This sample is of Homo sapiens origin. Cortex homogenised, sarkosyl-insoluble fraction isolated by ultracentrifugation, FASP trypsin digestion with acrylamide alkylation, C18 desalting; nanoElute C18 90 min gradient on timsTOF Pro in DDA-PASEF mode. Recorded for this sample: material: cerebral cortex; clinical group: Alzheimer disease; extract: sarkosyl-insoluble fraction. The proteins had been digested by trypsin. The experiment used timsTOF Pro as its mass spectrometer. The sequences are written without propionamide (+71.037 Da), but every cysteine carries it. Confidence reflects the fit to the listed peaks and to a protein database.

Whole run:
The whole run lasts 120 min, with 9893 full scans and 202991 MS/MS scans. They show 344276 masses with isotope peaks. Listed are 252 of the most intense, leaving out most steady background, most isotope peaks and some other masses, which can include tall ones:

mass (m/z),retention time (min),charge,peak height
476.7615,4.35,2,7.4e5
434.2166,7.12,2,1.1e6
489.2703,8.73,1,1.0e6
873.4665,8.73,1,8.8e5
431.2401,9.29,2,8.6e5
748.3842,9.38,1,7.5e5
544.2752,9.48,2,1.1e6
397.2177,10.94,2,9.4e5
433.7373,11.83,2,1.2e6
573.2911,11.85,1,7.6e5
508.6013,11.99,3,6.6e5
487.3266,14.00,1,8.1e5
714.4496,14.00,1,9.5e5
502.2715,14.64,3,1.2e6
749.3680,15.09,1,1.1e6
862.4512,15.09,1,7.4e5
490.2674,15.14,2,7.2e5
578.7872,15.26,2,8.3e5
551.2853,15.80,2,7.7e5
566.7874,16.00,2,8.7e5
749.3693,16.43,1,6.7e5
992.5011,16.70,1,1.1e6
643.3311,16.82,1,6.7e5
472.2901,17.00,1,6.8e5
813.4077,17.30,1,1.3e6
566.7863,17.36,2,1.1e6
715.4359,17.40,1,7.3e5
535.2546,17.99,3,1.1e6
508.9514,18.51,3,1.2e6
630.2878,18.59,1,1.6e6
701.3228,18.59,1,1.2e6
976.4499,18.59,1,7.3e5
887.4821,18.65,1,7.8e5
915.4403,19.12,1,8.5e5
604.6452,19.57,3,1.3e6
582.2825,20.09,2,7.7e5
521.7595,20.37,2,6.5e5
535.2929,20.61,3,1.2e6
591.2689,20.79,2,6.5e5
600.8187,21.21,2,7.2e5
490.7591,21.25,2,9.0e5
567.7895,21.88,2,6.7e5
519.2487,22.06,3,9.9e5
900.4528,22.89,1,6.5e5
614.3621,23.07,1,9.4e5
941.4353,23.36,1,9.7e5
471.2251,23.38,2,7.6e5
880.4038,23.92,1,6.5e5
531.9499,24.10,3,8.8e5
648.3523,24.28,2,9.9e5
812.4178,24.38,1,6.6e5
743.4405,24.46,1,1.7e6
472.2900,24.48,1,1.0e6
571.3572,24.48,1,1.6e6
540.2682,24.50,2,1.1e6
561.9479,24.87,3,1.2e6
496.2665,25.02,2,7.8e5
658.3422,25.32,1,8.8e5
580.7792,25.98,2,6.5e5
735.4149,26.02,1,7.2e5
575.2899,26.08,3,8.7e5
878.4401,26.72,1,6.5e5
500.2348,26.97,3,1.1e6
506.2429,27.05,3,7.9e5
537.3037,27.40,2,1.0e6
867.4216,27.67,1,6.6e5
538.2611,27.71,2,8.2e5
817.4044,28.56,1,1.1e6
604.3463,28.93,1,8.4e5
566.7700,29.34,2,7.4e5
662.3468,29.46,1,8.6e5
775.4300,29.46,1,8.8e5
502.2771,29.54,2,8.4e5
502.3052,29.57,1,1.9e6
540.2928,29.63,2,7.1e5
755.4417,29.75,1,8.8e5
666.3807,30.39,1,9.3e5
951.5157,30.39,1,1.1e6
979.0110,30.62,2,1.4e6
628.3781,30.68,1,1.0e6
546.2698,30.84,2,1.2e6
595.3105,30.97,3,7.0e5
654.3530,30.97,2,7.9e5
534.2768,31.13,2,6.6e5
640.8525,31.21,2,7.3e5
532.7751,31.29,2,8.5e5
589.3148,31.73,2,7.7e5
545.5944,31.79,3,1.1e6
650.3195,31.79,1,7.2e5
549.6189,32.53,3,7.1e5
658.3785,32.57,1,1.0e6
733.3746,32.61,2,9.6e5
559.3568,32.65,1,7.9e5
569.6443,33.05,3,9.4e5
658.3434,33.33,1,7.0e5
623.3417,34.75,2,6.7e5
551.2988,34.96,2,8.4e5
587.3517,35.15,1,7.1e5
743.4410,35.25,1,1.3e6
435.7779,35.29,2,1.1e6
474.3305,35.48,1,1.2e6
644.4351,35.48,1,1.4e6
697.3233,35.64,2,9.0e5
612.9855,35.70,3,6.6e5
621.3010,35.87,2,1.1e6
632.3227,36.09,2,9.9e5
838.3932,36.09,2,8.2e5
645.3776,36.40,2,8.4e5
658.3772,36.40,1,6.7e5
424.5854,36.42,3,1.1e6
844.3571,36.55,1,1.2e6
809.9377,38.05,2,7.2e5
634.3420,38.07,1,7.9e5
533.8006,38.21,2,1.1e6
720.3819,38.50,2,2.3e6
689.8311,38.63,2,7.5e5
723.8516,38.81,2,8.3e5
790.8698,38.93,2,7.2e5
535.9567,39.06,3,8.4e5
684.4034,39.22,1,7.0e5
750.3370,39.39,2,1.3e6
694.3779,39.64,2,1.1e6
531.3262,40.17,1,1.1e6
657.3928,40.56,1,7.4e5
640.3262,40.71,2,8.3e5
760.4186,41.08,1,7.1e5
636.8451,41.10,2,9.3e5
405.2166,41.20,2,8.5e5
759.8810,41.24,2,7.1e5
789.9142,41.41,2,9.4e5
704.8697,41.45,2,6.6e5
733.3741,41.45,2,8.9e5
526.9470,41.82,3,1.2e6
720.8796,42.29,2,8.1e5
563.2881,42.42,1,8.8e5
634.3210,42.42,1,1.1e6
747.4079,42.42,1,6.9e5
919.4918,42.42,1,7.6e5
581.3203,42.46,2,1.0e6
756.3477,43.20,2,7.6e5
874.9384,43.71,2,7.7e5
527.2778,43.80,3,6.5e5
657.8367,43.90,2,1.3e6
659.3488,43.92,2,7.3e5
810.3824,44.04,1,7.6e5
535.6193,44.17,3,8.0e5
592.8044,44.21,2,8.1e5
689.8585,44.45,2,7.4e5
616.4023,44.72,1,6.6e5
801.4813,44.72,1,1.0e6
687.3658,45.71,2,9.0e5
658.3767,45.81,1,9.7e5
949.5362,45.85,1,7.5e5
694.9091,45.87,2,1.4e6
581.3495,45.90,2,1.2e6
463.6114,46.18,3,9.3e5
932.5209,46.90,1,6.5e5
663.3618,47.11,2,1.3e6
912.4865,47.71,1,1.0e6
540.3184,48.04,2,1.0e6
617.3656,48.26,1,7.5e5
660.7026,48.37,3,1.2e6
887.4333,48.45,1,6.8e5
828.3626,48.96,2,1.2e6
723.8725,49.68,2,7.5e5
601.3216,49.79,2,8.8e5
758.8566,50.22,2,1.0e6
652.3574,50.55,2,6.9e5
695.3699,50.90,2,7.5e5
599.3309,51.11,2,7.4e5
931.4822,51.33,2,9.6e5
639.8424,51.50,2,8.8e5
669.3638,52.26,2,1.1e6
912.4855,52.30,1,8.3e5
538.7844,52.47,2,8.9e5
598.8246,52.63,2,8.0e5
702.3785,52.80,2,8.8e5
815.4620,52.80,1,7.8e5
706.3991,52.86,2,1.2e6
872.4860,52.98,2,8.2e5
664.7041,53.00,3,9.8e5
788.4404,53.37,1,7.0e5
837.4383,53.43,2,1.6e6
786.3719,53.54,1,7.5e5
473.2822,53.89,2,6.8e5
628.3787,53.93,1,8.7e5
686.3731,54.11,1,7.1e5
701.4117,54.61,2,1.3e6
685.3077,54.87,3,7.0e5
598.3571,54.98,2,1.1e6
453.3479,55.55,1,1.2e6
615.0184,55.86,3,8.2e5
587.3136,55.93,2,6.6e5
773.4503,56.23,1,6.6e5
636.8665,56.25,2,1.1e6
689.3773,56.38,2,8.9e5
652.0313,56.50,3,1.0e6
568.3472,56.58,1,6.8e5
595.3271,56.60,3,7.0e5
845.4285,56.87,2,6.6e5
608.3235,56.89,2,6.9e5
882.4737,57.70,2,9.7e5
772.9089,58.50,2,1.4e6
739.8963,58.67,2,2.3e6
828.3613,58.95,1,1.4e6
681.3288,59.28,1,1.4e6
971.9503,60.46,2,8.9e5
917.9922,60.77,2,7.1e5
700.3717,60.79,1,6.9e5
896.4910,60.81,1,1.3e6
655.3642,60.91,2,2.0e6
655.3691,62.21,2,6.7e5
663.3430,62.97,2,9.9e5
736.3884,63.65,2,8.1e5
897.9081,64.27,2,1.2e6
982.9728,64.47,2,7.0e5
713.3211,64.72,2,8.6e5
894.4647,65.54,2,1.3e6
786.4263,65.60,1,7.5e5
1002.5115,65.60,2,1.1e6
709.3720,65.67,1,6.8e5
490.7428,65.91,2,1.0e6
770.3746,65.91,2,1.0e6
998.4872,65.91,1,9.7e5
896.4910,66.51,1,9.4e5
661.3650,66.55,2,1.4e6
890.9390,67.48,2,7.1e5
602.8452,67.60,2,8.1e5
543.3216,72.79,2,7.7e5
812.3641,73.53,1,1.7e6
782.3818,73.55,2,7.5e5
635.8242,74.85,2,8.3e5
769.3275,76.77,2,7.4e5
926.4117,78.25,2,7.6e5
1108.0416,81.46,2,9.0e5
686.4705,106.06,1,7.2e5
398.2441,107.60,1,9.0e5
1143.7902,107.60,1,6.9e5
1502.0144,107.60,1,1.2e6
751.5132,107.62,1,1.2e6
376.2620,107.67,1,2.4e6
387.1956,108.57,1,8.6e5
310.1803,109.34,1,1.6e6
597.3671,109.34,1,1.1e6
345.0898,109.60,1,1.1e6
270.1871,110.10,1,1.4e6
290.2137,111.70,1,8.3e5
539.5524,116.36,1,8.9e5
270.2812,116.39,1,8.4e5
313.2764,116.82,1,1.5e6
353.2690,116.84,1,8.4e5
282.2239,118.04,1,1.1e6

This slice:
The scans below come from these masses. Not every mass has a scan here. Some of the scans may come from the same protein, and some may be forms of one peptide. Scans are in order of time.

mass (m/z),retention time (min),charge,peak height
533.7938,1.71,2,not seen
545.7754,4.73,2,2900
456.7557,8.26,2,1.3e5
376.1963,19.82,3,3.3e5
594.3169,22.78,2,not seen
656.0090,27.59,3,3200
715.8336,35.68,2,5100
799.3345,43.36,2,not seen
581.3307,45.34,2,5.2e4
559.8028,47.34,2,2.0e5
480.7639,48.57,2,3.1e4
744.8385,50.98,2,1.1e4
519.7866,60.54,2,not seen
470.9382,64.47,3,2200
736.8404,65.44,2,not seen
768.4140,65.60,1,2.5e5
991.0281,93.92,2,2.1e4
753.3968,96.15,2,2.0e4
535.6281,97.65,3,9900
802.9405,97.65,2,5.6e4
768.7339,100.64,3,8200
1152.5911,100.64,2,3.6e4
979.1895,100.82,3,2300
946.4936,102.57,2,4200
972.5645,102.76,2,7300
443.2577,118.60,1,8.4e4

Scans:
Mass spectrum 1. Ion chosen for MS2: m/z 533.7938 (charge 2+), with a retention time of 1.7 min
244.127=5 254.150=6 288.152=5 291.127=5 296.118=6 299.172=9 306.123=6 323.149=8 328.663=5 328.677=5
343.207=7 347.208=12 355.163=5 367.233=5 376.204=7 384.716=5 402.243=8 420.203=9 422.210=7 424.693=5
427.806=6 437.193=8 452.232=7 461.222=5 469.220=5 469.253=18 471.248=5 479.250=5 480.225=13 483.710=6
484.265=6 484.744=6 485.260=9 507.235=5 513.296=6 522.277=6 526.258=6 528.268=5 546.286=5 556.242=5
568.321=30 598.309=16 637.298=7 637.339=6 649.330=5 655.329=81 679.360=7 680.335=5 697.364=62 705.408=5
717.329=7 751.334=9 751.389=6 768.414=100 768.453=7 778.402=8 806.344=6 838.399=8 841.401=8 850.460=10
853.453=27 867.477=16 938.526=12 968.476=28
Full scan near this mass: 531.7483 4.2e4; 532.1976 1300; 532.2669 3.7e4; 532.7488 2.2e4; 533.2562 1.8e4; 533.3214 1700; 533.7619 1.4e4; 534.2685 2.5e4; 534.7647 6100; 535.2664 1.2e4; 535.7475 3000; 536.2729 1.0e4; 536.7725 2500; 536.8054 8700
Proposed peptides: {"GAAVLGNHTAR": "99%"}
From: FK506-binding protein 15 (FKBP15, Q5T1M5)
Ion assignments: y3 347.208; y4 484.265; y5 598.309; y6 655.329; y7 768.414; y7++ 384.716; y8 867.477; y9 938.526; b4 299.172; y7-NH3 751.389; y8-NH3 850.460

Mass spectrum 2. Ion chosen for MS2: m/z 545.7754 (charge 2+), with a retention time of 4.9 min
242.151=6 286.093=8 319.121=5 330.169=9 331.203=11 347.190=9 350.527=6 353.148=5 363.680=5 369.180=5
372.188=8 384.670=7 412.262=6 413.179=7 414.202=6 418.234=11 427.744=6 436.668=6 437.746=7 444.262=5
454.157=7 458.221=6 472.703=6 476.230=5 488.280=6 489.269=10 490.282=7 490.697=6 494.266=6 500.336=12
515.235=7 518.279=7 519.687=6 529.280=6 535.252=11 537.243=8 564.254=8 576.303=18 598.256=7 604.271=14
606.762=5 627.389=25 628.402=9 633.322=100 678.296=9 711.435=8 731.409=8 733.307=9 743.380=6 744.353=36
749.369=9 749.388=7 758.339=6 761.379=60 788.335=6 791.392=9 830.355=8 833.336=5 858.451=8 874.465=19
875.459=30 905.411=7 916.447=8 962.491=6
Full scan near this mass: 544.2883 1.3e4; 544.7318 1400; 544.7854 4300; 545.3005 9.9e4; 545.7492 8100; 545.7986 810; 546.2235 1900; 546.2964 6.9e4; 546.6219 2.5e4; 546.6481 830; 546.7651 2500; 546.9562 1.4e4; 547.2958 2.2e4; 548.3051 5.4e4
Proposed peptides: {"TDLQGSASPSK": "99%"}
From: Phosphofurin acidic cluster sorting protein 1 (PACS1, Q6VY07)
Ion assignments: y3 331.203; y4 418.234; y5 489.269; y6 576.303; y7 633.322; y8 761.379; y9 874.465; b3 330.169; b4 458.221; y8-H2O 743.380; y8-NH3 744.353; y8-H2O++ 372.188; internal LQ 242.151; internal DLQG 414.202

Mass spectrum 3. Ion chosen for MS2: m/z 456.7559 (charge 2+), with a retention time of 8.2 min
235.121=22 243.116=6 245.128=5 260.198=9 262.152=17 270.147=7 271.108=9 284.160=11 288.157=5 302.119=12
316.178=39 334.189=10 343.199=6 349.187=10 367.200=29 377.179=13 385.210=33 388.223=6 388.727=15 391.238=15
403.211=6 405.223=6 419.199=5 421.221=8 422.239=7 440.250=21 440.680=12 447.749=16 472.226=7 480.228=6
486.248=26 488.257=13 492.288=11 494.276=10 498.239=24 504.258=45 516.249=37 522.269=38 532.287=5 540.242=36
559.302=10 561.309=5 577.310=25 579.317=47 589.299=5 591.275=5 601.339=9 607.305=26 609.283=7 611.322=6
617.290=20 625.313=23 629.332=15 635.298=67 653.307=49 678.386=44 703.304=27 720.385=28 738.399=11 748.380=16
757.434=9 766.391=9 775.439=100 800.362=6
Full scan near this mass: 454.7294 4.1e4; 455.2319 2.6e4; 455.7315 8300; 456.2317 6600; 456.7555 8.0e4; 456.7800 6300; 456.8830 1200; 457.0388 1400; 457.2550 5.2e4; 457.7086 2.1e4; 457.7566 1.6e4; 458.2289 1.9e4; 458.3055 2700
Proposed peptides: {"HPVSTMIK": "99%"}
From: L-lactate dehydrogenase A chain (LDHA, P00338)
Ion assignments: y2 260.198; y3 391.238; y4 492.288; y5 579.317; y6 678.386; y7 775.439; y7++ 388.223; b2 235.121; b3 334.189; b4 421.221; b5 522.269; b6 653.307; b7 766.391; y5-H2O 561.309; y7-H2O 757.434; b3-H2O 316.178; b4-H2O 403.211; b5-H2O 504.258; b6-H2O 635.298; b7-H2O 748.380; a5 494.276; a6 625.313; a7 738.399; precursor-H2O++ 447.749; internal VST-H2O 270.147; internal PVS 284.160; internal VST 288.157; internal PVST 385.210; internal VSTM 419.199; internal PVSTM 516.249; internal PVSTMI 629.332

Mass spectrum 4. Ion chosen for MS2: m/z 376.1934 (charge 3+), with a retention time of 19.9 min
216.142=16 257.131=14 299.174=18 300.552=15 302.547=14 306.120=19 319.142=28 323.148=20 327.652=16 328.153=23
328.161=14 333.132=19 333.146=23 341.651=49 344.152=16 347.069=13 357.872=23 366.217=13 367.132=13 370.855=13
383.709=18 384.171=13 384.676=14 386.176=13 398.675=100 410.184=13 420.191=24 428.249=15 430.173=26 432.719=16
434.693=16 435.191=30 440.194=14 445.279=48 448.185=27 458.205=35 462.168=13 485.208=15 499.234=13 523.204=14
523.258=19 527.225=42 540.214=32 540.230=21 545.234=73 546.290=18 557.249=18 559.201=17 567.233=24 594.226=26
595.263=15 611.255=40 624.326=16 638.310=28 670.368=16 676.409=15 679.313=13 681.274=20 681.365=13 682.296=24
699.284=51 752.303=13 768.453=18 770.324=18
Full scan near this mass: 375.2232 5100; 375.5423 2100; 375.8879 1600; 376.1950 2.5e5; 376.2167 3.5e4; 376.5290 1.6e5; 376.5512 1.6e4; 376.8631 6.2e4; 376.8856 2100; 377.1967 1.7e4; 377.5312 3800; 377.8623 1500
Proposed peptides: not identified

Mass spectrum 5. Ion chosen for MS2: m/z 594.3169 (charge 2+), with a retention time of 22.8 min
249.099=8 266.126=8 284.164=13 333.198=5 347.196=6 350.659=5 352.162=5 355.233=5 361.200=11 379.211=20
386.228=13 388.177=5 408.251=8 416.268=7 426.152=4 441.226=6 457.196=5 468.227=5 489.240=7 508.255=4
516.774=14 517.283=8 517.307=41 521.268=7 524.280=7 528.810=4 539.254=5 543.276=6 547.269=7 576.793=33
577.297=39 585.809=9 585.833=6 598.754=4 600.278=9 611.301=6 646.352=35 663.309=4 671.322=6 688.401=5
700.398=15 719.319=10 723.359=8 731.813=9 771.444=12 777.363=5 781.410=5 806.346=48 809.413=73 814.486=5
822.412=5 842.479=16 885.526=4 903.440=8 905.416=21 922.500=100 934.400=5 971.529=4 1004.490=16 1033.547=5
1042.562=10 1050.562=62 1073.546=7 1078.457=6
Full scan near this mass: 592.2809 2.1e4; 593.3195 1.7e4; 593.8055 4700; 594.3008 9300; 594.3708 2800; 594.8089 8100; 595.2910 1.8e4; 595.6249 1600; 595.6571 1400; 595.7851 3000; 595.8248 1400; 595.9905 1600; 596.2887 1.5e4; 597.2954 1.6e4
Proposed peptides: {"HQLYETIQR": "99%"}
From: Dynactin subunit 2 (DCTN2, Q13561)
Ion assignments: y3 416.268; y4 517.307; y5 646.352; y6 809.413; y7 922.500; y8 1050.562; b2 266.126; b3 379.211; b5 671.322; y8-NH3 1033.547; y8-H2O++ 516.774; b2-NH3 249.099; b3-H2O 361.200; precursor-NH3++ 585.809

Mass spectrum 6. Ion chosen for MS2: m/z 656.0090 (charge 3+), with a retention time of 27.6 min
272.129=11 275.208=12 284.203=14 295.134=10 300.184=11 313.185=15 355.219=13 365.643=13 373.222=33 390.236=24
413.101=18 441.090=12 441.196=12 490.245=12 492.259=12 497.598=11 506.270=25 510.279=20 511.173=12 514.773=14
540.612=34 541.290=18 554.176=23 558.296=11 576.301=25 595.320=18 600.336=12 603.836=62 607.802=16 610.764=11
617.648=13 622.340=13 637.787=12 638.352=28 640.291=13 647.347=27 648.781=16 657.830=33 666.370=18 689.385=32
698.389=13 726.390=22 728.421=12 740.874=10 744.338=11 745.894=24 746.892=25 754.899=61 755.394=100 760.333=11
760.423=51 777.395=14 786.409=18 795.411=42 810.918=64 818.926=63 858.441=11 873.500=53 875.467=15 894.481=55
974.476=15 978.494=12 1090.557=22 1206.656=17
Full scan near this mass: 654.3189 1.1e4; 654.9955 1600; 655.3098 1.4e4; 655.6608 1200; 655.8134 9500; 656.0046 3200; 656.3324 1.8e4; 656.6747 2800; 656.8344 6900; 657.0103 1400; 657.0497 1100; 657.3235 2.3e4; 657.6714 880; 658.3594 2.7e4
Proposed peptides: {"TDLQGSASPSKVEGVHTPR": "99%"}
From: Phosphofurin acidic cluster sorting protein 1 (PACS1, Q6VY07)
Ion assignments: y3 373.222; y4 510.279; y6 666.370; y7 795.411; y8 894.481; y11 1206.656; y11++ 603.836; y12++ 647.347; y14++ 726.390; y15++ 754.899; y16++ 818.926; y17++ 875.467; y7-H2O 777.395; y11-NH3++ 595.320; y12-H2O++ 638.352; y15-H2O++ 745.894; b4-NH3 441.196; internal PSK 313.185; y15++ isotope 755.394

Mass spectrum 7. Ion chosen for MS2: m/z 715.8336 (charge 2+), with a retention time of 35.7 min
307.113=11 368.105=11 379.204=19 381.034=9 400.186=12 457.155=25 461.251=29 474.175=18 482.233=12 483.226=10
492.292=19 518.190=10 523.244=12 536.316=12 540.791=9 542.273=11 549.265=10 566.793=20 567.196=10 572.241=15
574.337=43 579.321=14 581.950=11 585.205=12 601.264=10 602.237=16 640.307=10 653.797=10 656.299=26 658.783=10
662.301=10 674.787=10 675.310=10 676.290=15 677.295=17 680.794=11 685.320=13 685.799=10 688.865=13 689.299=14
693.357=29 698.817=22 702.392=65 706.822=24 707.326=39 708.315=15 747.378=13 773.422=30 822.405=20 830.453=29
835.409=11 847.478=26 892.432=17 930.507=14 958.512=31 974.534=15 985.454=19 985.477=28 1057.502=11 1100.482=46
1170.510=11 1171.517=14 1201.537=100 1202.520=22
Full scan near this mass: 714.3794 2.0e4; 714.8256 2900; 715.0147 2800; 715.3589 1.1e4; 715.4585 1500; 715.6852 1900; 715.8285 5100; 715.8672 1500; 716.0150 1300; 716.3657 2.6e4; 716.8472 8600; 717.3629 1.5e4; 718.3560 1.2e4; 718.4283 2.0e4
Proposed peptides: {"TQTDYENSLTMK": "99%"}
From: Anoctamin-6 (ANO6, Q4KMQ2)
Ion assignments: y3 379.204; y4 492.292; y5 579.321; y6 693.357; y7 822.405; y8 985.477; y9 1100.482; y10 1201.537; y10++ 601.264; y11-H2O++ 656.299; precursor-H2O++ 706.822; precursor-NH3++ 707.326

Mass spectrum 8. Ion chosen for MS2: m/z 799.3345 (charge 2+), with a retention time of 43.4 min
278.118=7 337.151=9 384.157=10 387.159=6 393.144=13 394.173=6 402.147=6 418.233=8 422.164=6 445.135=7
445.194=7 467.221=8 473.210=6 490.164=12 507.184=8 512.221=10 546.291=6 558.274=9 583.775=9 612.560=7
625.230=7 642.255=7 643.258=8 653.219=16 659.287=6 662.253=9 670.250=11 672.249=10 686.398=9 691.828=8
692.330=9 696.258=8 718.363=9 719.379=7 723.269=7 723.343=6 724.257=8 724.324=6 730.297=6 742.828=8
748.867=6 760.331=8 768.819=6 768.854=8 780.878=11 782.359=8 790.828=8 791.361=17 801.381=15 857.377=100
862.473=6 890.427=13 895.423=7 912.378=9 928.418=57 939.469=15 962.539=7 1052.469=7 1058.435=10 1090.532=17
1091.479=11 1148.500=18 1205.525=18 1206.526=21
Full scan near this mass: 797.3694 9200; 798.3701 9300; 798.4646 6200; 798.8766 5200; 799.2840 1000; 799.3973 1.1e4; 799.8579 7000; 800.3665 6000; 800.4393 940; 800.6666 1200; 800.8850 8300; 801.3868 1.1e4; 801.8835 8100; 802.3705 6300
Proposed peptides: {"DNYGGYAPSDGYYR": "99%"}
From: Synaptic vesicle glycoprotein 2B (SV2B, Q7L1I2)
Ion assignments: y4 558.274; y6 760.331; y7 857.377; y8 928.418; y9 1091.479; y10 1148.500; y11 1205.525; b3 393.144; b5 507.184; b6 670.250; b5-NH3 490.164; b6-NH3 653.219; b7-H2O 723.269; b7-NH3 724.257; a6 642.255; precursor-NH3++ 790.828; internal GYY 384.157; y11 isotope 1206.526

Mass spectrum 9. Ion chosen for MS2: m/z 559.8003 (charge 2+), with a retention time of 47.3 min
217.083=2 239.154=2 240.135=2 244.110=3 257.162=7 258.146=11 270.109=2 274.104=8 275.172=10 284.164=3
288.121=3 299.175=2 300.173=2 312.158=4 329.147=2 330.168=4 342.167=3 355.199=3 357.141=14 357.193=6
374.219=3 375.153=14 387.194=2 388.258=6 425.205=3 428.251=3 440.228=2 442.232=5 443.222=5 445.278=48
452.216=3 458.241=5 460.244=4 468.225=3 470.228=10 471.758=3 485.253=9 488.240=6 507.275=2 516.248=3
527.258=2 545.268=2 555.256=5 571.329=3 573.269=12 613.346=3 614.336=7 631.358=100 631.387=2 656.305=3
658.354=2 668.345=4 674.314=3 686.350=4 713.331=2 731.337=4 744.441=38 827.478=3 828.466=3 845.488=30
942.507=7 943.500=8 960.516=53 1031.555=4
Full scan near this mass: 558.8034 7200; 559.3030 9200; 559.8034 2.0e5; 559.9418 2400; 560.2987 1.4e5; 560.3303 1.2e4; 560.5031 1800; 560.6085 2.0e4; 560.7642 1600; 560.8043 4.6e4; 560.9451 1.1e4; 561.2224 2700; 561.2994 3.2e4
Proposed peptides: {"SADTLWGIQK": "99%"}
From: L-lactate dehydrogenase A chain (LDHA, P00338)
Ion assignments: y2 275.172; y3 388.258; y4 445.278; y5 631.358; y6 744.441; y7 845.488; y8 960.516; y9 1031.555; b3 274.104; b4 375.153; b5 488.240; b6 674.314; b7 731.337; y2-H2O 257.162; y2-NH3 258.146; y4-NH3 428.251; y5-NH3 614.336; y7-H2O 827.478; y7-NH3 828.466; y8-H2O 942.507; y8-NH3 943.500; y8-H2O++ 471.758; y9-H2O++ 507.275; b4-H2O 357.141; b5-H2O 470.228; b6-H2O 656.305; b7-H2O 713.331; a5 460.244; internal DT 217.083; internal WG 244.110; internal ADT-H2O 270.109; internal ADT 288.121; internal GIQ 299.175; internal LW 300.173; internal DTL-H2O 312.158; internal DTL 330.168; internal LWG 357.193; internal TLWG 458.241; internal WGIQ 485.253; internal DTLW 516.248

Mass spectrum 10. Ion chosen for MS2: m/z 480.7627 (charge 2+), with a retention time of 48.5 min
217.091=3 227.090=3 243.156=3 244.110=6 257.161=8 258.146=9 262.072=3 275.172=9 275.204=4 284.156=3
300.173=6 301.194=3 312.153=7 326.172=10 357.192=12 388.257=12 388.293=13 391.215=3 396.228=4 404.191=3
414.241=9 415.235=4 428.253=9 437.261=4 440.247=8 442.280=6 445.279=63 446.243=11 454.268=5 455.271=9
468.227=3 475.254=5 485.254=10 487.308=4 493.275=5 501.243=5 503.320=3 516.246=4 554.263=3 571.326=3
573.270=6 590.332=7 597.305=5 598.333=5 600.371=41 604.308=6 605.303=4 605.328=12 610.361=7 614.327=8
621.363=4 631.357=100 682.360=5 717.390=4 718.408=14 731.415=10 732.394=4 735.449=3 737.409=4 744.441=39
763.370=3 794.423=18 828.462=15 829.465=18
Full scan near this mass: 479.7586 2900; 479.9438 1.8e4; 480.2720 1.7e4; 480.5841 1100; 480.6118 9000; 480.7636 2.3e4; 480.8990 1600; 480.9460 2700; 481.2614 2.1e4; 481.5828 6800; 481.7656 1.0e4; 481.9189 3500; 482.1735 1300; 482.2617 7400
Compared with scan 9, the neutral mass is about 158.08 Da lighter. Recurring here: that scan's y2, y3, y4, y5 and y6. Moved by the same mass: that scan's b6 to 516.246 (b4 here), b7 to 573.270 (b5 here).
Proposed peptides: {"DTLWGIQK": "99%"}
From: L-lactate dehydrogenase A chain (LDHA, P00338)
Ion assignments: y2 275.172; y3 388.257; y4 445.279; y5 631.357; y6 744.441; b4 516.246; b5 573.270; y2-H2O 257.161; y2-NH3 258.146; y4-NH3 428.253; y5-NH3 614.327; y7-NH3 828.462; y7-H2O++ 414.241; b3-H2O 312.153; internal WG 244.110; internal LW 300.173; internal LWG 357.192; internal WGIQ 485.254

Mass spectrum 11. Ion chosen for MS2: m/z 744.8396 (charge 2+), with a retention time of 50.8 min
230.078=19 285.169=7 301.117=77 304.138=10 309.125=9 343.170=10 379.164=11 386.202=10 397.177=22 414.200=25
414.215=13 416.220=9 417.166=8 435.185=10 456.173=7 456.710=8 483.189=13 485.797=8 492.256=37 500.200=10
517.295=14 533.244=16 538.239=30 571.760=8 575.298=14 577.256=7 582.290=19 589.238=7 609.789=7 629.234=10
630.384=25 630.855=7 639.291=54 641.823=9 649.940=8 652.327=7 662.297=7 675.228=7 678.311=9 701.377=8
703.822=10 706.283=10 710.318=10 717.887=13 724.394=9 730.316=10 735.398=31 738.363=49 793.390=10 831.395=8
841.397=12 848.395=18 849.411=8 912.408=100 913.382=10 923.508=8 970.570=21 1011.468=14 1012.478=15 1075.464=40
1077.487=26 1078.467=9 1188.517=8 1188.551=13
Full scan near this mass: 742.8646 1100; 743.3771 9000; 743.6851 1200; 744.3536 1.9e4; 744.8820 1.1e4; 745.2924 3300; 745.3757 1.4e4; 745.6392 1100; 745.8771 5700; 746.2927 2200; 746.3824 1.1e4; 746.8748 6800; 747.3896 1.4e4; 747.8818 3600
Proposed peptides: {"DNALYCVM(ox)GPYR": "99%"}
From: Synaptic vesicle glycoprotein 2B (SV2B, Q7L1I2)
Ion assignments: y4 492.256; y5 639.291; y6 738.363; y7 912.408; y7++ 456.710; y8 1075.464; y8++ 538.239; y9 1188.551; b2 230.078; b3 301.117; b4 414.200; b5 577.256; y5-CH4SO 575.298; y8-CH4SO 1011.468; b4-NH3 397.177; a4 386.202; y8-CH4SO isotope 1012.478

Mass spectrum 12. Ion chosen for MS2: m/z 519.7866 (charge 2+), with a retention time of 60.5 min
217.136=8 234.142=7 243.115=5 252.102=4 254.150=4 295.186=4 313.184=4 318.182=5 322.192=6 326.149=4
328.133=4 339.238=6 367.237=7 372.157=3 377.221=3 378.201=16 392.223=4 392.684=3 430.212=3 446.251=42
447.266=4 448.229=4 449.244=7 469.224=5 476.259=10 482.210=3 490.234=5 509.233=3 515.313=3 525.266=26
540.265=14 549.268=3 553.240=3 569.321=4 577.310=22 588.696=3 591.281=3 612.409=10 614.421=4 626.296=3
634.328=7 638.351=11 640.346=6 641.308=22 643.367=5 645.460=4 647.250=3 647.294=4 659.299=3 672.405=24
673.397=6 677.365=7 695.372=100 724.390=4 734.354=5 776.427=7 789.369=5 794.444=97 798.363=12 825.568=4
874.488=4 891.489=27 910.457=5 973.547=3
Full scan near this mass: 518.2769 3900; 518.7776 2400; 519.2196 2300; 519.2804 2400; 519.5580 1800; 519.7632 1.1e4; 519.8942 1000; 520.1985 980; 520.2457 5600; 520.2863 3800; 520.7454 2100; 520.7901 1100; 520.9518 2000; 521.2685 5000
Proposed peptides: {"FPVGLFSGSK": "99%"}
From: Phosphofurin acidic cluster sorting protein 1 (PACS1, Q6VY07)
Ion assignments: y2 234.142; y4 378.201; y5 525.266; y6 638.351; y7 695.372; y8 794.444; y9 891.489; y9++ 446.251; y7-H2O 677.365; y8-H2O 776.427; b6-H2O 643.367; a2 217.136; internal PVG 254.150; internal GLF 318.182; internal PVGL 367.237

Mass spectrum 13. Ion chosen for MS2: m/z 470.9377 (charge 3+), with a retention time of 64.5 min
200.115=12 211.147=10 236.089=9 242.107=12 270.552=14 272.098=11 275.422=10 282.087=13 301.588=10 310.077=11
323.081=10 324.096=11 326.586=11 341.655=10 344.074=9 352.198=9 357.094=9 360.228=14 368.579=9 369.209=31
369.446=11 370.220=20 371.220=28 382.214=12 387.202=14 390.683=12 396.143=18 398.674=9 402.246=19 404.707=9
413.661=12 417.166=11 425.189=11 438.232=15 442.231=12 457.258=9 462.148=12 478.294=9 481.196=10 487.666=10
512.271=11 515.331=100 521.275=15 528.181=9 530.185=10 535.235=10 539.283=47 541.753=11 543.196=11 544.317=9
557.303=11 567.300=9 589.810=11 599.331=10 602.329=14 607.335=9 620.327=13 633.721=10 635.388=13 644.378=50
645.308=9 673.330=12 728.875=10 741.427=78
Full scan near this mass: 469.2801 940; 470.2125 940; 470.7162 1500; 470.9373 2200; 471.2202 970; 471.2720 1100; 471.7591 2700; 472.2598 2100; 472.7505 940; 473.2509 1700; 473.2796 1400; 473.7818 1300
Proposed peptides: {"SPIASTLPELVQR": "99%"}
From: Dynactin subunit 2 (DCTN2, Q13561)
Ion assignments: y3 402.246; y4 515.331; y5 644.378; y6 741.427; y6++ 371.220; b4 369.209; b6 557.303; b5-H2O 438.232; b6-H2O 539.283

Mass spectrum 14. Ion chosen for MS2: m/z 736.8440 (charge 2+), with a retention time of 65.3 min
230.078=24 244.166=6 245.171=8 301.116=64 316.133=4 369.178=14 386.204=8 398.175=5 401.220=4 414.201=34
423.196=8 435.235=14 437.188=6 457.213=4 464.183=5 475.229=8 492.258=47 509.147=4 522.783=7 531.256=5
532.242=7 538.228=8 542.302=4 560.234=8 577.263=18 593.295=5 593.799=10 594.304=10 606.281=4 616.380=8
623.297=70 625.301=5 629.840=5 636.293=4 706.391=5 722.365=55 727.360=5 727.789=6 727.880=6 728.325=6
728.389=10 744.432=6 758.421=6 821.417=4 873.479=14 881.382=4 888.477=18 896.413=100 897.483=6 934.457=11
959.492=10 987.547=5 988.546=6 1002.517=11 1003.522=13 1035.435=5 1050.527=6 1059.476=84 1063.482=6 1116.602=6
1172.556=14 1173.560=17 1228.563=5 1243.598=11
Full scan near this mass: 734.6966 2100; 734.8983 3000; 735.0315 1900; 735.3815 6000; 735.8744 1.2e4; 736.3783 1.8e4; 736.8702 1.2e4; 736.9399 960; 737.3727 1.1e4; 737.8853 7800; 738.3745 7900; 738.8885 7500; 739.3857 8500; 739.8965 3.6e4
Against scan 11, this peptide measures about 15.99 Da lighter. Recurring here: that scan's b2, b3, b4, b5 and y4. Moved by the same mass: that scan's y5 to 623.297, y6 to 722.365, y7 to 896.413, y8 to 1059.476, y9 to 1172.556.
Proposed peptides: {"DNALYCVMGPYR": "99%"}
From: Synaptic vesicle glycoprotein 2B (SV2B, Q7L1I2)
Ion assignments: y3 435.235; y4 492.258; y5 623.297; y6 722.365; y7 896.413; y8 1059.476; y9 1172.556; y10 1243.598; b2 230.078; b3 301.116; b4 414.201; b5 577.263; y4-NH3 475.229; b5-NH3 560.234; a4 386.204; precursor-NH3++ 728.325; internal YCV 437.188; y9 isotope 1173.560

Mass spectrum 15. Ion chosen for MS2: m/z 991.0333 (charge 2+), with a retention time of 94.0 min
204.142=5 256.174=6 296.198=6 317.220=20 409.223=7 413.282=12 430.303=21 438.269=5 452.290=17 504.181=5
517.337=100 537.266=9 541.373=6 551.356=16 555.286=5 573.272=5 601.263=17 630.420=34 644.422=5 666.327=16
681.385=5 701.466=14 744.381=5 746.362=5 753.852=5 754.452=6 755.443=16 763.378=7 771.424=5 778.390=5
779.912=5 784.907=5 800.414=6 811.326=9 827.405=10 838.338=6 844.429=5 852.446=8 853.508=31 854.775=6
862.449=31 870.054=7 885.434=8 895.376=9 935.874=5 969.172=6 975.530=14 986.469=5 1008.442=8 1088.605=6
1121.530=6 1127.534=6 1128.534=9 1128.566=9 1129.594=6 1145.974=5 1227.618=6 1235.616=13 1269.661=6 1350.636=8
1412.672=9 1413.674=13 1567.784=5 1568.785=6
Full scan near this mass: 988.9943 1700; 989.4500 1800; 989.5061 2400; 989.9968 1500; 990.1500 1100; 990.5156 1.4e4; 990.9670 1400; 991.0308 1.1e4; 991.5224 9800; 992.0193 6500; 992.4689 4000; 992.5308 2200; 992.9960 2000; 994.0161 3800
Proposed peptides: no peptide assigned

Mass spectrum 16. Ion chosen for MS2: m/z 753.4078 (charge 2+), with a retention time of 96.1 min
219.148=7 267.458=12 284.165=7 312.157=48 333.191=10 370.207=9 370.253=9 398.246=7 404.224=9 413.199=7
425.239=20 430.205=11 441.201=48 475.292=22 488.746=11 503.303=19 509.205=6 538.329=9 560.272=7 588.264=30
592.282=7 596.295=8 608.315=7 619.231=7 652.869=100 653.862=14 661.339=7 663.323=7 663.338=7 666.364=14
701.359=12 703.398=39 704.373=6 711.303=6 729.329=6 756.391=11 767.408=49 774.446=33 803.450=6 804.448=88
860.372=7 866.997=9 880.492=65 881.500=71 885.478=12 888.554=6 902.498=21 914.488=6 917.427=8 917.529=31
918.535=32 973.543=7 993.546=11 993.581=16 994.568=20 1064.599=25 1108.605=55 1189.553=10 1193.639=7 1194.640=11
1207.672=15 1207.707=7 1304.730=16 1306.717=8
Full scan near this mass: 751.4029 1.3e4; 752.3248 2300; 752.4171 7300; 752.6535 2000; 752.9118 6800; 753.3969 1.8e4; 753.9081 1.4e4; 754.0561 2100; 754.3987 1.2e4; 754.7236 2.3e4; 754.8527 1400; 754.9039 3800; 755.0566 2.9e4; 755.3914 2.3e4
Proposed peptides: {"SNPVDILTYVAWK": "99%"}
From: L-lactate dehydrogenase A chain (LDHA, P00338) (or a close relative)
Ion assignments: y2 333.191; y3 404.224; y4 503.303; y5 666.364; y6 767.408; y7 880.492; y8 993.581; y9 1108.605; y10 1207.672; y11 1304.730; y11++ 652.869; b6-H2O 608.315; internal PVD 312.157; internal PVDI 425.239; y7 isotope 881.500

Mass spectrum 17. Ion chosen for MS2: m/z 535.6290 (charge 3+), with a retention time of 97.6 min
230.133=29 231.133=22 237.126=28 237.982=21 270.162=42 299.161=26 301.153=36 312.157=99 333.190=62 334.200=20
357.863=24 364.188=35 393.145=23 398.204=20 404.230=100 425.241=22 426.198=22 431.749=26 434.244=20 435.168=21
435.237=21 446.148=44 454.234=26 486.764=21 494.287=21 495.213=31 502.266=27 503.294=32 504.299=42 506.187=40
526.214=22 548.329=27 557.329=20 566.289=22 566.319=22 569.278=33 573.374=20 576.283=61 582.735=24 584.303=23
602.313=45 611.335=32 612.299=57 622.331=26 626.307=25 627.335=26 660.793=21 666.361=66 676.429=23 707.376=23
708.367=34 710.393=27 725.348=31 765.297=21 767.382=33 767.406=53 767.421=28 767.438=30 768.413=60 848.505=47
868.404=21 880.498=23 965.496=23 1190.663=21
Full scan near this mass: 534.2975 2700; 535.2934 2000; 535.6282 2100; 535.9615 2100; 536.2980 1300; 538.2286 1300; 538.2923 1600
Against scan 16, the neutral mass is about 99.06 Da heavier. Shared peaks include that scan's y2, y3, y4, y5, y6 and y7.
Proposed peptides: {"VSNPVDILTYVAWK": "99%"}
From: L-lactate dehydrogenase A chain (LDHA, P00338) (or a close relative)
Ion assignments: y2 333.190; y3 404.230; y4 503.294; y5 666.361; y6 767.406; y7 880.498; b3 301.153; b4 398.204; b6 612.299; y7-H2O++ 431.749; y10-NH3 1190.663; b7-H2O 707.376; b7-NH3 708.367; a6 584.303; internal PVD 312.157; internal TYV 364.188; internal PVDI 425.241; internal NPVD 426.198

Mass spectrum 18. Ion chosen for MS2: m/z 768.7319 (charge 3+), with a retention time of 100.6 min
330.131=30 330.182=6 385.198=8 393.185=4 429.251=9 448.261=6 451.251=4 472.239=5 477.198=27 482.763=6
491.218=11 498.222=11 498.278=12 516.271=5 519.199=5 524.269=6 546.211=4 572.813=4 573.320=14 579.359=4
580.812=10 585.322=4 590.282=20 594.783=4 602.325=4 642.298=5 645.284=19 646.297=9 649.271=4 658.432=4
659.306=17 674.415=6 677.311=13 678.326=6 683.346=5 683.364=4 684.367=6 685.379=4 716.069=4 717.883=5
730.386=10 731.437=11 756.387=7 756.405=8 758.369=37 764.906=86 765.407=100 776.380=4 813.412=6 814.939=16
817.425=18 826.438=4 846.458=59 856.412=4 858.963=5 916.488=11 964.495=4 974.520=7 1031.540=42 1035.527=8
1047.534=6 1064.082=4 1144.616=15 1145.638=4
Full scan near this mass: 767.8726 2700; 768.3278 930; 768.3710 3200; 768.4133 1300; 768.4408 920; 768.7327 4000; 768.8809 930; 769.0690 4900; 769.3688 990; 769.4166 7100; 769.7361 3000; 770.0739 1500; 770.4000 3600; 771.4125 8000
Proposed peptides: {"DDVFLSVPCILGQN(deam)GISDLVK": "99%"}
From: L-lactate dehydrogenase A chain (LDHA, P00338)
Ion assignments: y6 674.415; y7 731.437; y8 846.458; y9 974.520; y10 1031.540; y10++ 516.271; y11 1144.616; y11++ 572.813; y14++ 764.906; y20+++ 730.386; b3 330.131; b4 477.198; b5 590.282; b6 677.311; b7 776.380; y14-NH3++ 756.387; b6-H2O 659.306; b7-H2O 758.369; internal PCIL 498.278; y14++ isotope 765.407

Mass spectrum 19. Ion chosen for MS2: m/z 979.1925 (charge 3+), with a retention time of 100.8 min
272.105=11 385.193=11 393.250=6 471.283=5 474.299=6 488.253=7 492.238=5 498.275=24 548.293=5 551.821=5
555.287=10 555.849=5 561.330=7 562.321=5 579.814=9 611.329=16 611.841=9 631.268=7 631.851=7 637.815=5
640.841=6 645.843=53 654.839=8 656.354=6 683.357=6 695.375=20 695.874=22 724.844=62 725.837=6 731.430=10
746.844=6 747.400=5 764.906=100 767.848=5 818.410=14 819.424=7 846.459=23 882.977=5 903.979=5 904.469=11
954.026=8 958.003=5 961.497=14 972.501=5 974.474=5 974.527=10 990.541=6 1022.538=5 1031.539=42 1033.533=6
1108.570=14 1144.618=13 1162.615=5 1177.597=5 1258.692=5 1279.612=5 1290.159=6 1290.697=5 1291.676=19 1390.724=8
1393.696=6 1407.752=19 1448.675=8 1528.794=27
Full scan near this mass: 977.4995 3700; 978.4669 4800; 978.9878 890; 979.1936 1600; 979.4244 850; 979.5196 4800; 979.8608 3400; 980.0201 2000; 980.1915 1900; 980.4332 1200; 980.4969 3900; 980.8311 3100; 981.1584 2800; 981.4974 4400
Against scan 18, the neutral mass is about 631.38 Da heavier. The peaks in common include that scan's y7, y8, y9, y10, y11 and y14++. Moved by the same mass: that scan's b3 to 961.497 (b9 here), b4 to 1108.570 (b10 here), b7 to 1407.752 (b13 here).
Proposed peptides: {"GLYGIKDDVFLSVPCILGQN(deam)GISDLVK": "99%"}
From: L-lactate dehydrogenase A chain (LDHA, P00338)
Ion assignments: y4 474.299; y5 561.330; y7 731.430; y8 846.459; y9 974.527; y10 1031.539; y11 1144.618; y14 1528.794; y14++ 764.906; b7 747.400; b9 961.497; b10 1108.570; b11++ 611.329; b12++ 654.839; b13 1407.752; b12-NH3 1291.676; b12-H2O++ 645.843; b13-NH3 1390.724; b13-H2O++ 695.375; b13-NH3++ 695.874; internal PC 272.105; internal PCI 385.193; internal PCIL 498.275; internal PCILGQ 683.357

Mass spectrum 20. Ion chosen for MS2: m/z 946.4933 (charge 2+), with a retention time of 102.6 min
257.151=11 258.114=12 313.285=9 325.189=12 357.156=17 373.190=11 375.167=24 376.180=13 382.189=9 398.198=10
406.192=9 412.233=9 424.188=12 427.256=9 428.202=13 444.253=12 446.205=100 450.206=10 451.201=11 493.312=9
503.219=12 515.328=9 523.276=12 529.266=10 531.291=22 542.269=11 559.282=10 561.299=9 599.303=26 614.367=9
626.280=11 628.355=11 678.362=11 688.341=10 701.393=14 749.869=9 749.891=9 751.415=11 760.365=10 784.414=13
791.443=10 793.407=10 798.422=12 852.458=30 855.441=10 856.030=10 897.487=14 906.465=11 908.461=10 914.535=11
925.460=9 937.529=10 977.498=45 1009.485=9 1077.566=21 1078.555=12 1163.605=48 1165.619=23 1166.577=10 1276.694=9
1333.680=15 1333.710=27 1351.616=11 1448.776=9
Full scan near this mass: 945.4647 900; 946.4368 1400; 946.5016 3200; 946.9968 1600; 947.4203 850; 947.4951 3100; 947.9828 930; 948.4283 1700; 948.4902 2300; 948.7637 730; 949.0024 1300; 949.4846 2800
Proposed peptides: {"TSWAIGLSVADLAESIMK": "99%"}
From: L-lactate dehydrogenase A chain (LDHA, P00338)
Ion assignments: y6 678.362; y7 791.443; y8 906.465; y9 977.498; y11 1163.605; y12 1276.694; y13 1333.710; y16++ 852.458; b3 375.167; b4 446.205; b5 559.282; b3-H2O 357.156; b4-H2O 428.202; b8-H2O 798.422; b9-H2O 897.487; a5 531.291

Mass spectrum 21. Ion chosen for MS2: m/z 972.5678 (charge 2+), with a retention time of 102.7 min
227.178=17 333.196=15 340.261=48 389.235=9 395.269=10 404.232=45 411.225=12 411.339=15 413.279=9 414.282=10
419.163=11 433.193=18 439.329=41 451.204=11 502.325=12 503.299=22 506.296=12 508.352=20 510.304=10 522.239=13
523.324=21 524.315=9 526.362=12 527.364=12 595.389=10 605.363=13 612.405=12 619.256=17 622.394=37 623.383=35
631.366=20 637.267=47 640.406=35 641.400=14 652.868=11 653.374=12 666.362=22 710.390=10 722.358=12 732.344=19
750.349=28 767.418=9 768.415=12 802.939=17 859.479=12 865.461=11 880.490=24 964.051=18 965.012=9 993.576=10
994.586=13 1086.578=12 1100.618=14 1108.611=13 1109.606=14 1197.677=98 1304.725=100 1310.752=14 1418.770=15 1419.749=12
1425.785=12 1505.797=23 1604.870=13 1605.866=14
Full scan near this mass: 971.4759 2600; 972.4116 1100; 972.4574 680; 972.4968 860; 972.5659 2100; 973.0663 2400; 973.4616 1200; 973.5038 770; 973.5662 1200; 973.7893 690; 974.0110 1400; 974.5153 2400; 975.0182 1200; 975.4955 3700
Against scan 17, the neutral mass is about 339.26 Da heavier. Recurring here: scan 17's y2, y3, y4, y5, y6 and y7. Moved by the same mass: scan 17's b3 to 640.406 (b6 here).
Proposed peptides: {"LLIVSNPVDILTYVAWK": "98%"}
From: L-lactate dehydrogenase A chain (LDHA, P00338) (or a close relative)
Ion assignments: y2 333.196; y3 404.232; y4 503.299; y5 666.362; y6 767.418; y7 880.490; y8 993.576; y9 1108.611; y11 1304.725; y11++ 652.868; y12 1418.770; y13 1505.797; y14 1604.870; y14++ 802.939; y15++ 859.479; b2 227.178; b3 340.261; b4 439.329; b5 526.362; b6 640.406; b5-H2O 508.352; b6-H2O 622.394; b6-NH3 623.383; precursor-NH3++ 964.051; internal LIVS 413.279; y11++ isotope 653.374; y9 isotope 1109.606; y14 isotope 1605.866

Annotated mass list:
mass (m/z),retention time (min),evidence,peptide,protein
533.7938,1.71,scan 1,GAAVLGNHTAR,FKBP15
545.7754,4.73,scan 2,TDLQGSASPSK,PACS1
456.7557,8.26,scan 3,HPVSTMIK,LDHA
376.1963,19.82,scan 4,unknown,-
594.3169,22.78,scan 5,HQLYETIQR,DCTN2
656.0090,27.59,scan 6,TDLQGSASPSKVEGVHTPR,PACS1
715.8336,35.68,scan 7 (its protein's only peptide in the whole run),TQTDYENSLTMK,ANO6 (rests on one peptide)
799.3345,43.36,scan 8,DNYGGYAPSDGYYR,SV2B
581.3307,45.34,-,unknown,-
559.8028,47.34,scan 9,SADTLWGIQK,LDHA
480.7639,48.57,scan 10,DTLWGIQK,LDHA
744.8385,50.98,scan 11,DNALYCVM(ox)GPYR,SV2B
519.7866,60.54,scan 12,FPVGLFSGSK,PACS1
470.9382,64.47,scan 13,SPIASTLPELVQR,DCTN2
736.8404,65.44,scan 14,DNALYCVMGPYR,SV2B
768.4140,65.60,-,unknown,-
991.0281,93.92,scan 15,unknown,-
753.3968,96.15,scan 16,SNPVDILTYVAWK,LDHA (or a close relative)
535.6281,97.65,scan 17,VSNPVDILTYVAWK,LDHA (or a close relative)
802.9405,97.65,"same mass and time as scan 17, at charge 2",VSNPVDILTYVAWK,LDHA (or a close relative)
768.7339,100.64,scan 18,DDVFLSVPCILGQN(deam)GISDLVK,LDHA
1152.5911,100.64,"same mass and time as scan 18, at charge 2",DDVFLSVPCILGQN(deam)GISDLVK,LDHA
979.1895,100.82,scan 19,GLYGIKDDVFLSVPCILGQN(deam)GISDLVK,LDHA
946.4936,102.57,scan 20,TSWAIGLSVADLAESIMK,LDHA
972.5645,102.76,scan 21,LLIVSNPVDILTYVAWK,LDHA (or a close relative)
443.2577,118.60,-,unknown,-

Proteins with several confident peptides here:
- Scans 2, 6 and 12: 3 peptides of Phosphofurin acidic cluster sorting protein 1 (PACS1, Q6VY07). These scans cover residues 488-506 and 952-961 of its 963 residues.
- Scans 3, 9, 10, 16, 17, 18, 19, 20 and 21: 9 peptides of L-lactate dehydrogenase A chain (LDHA, P00338). These scans cover residues 133-149, 248-265, 271-305 and 319-328 of its 332 residues. 3 of the peptides could also come from a close relative.
- Scans 5 and 13: 2 peptides of Dynactin subunit 2 (DCTN2, Q13561). These scans cover residues 310-318 and 320-332 of its 401 residues.
- Scans 8, 11 and 14: 2 peptides of Synaptic vesicle glycoprotein 2B (SV2B, Q7L1I2). These scans cover residues 8-21 and 376-387 of its 683 residues.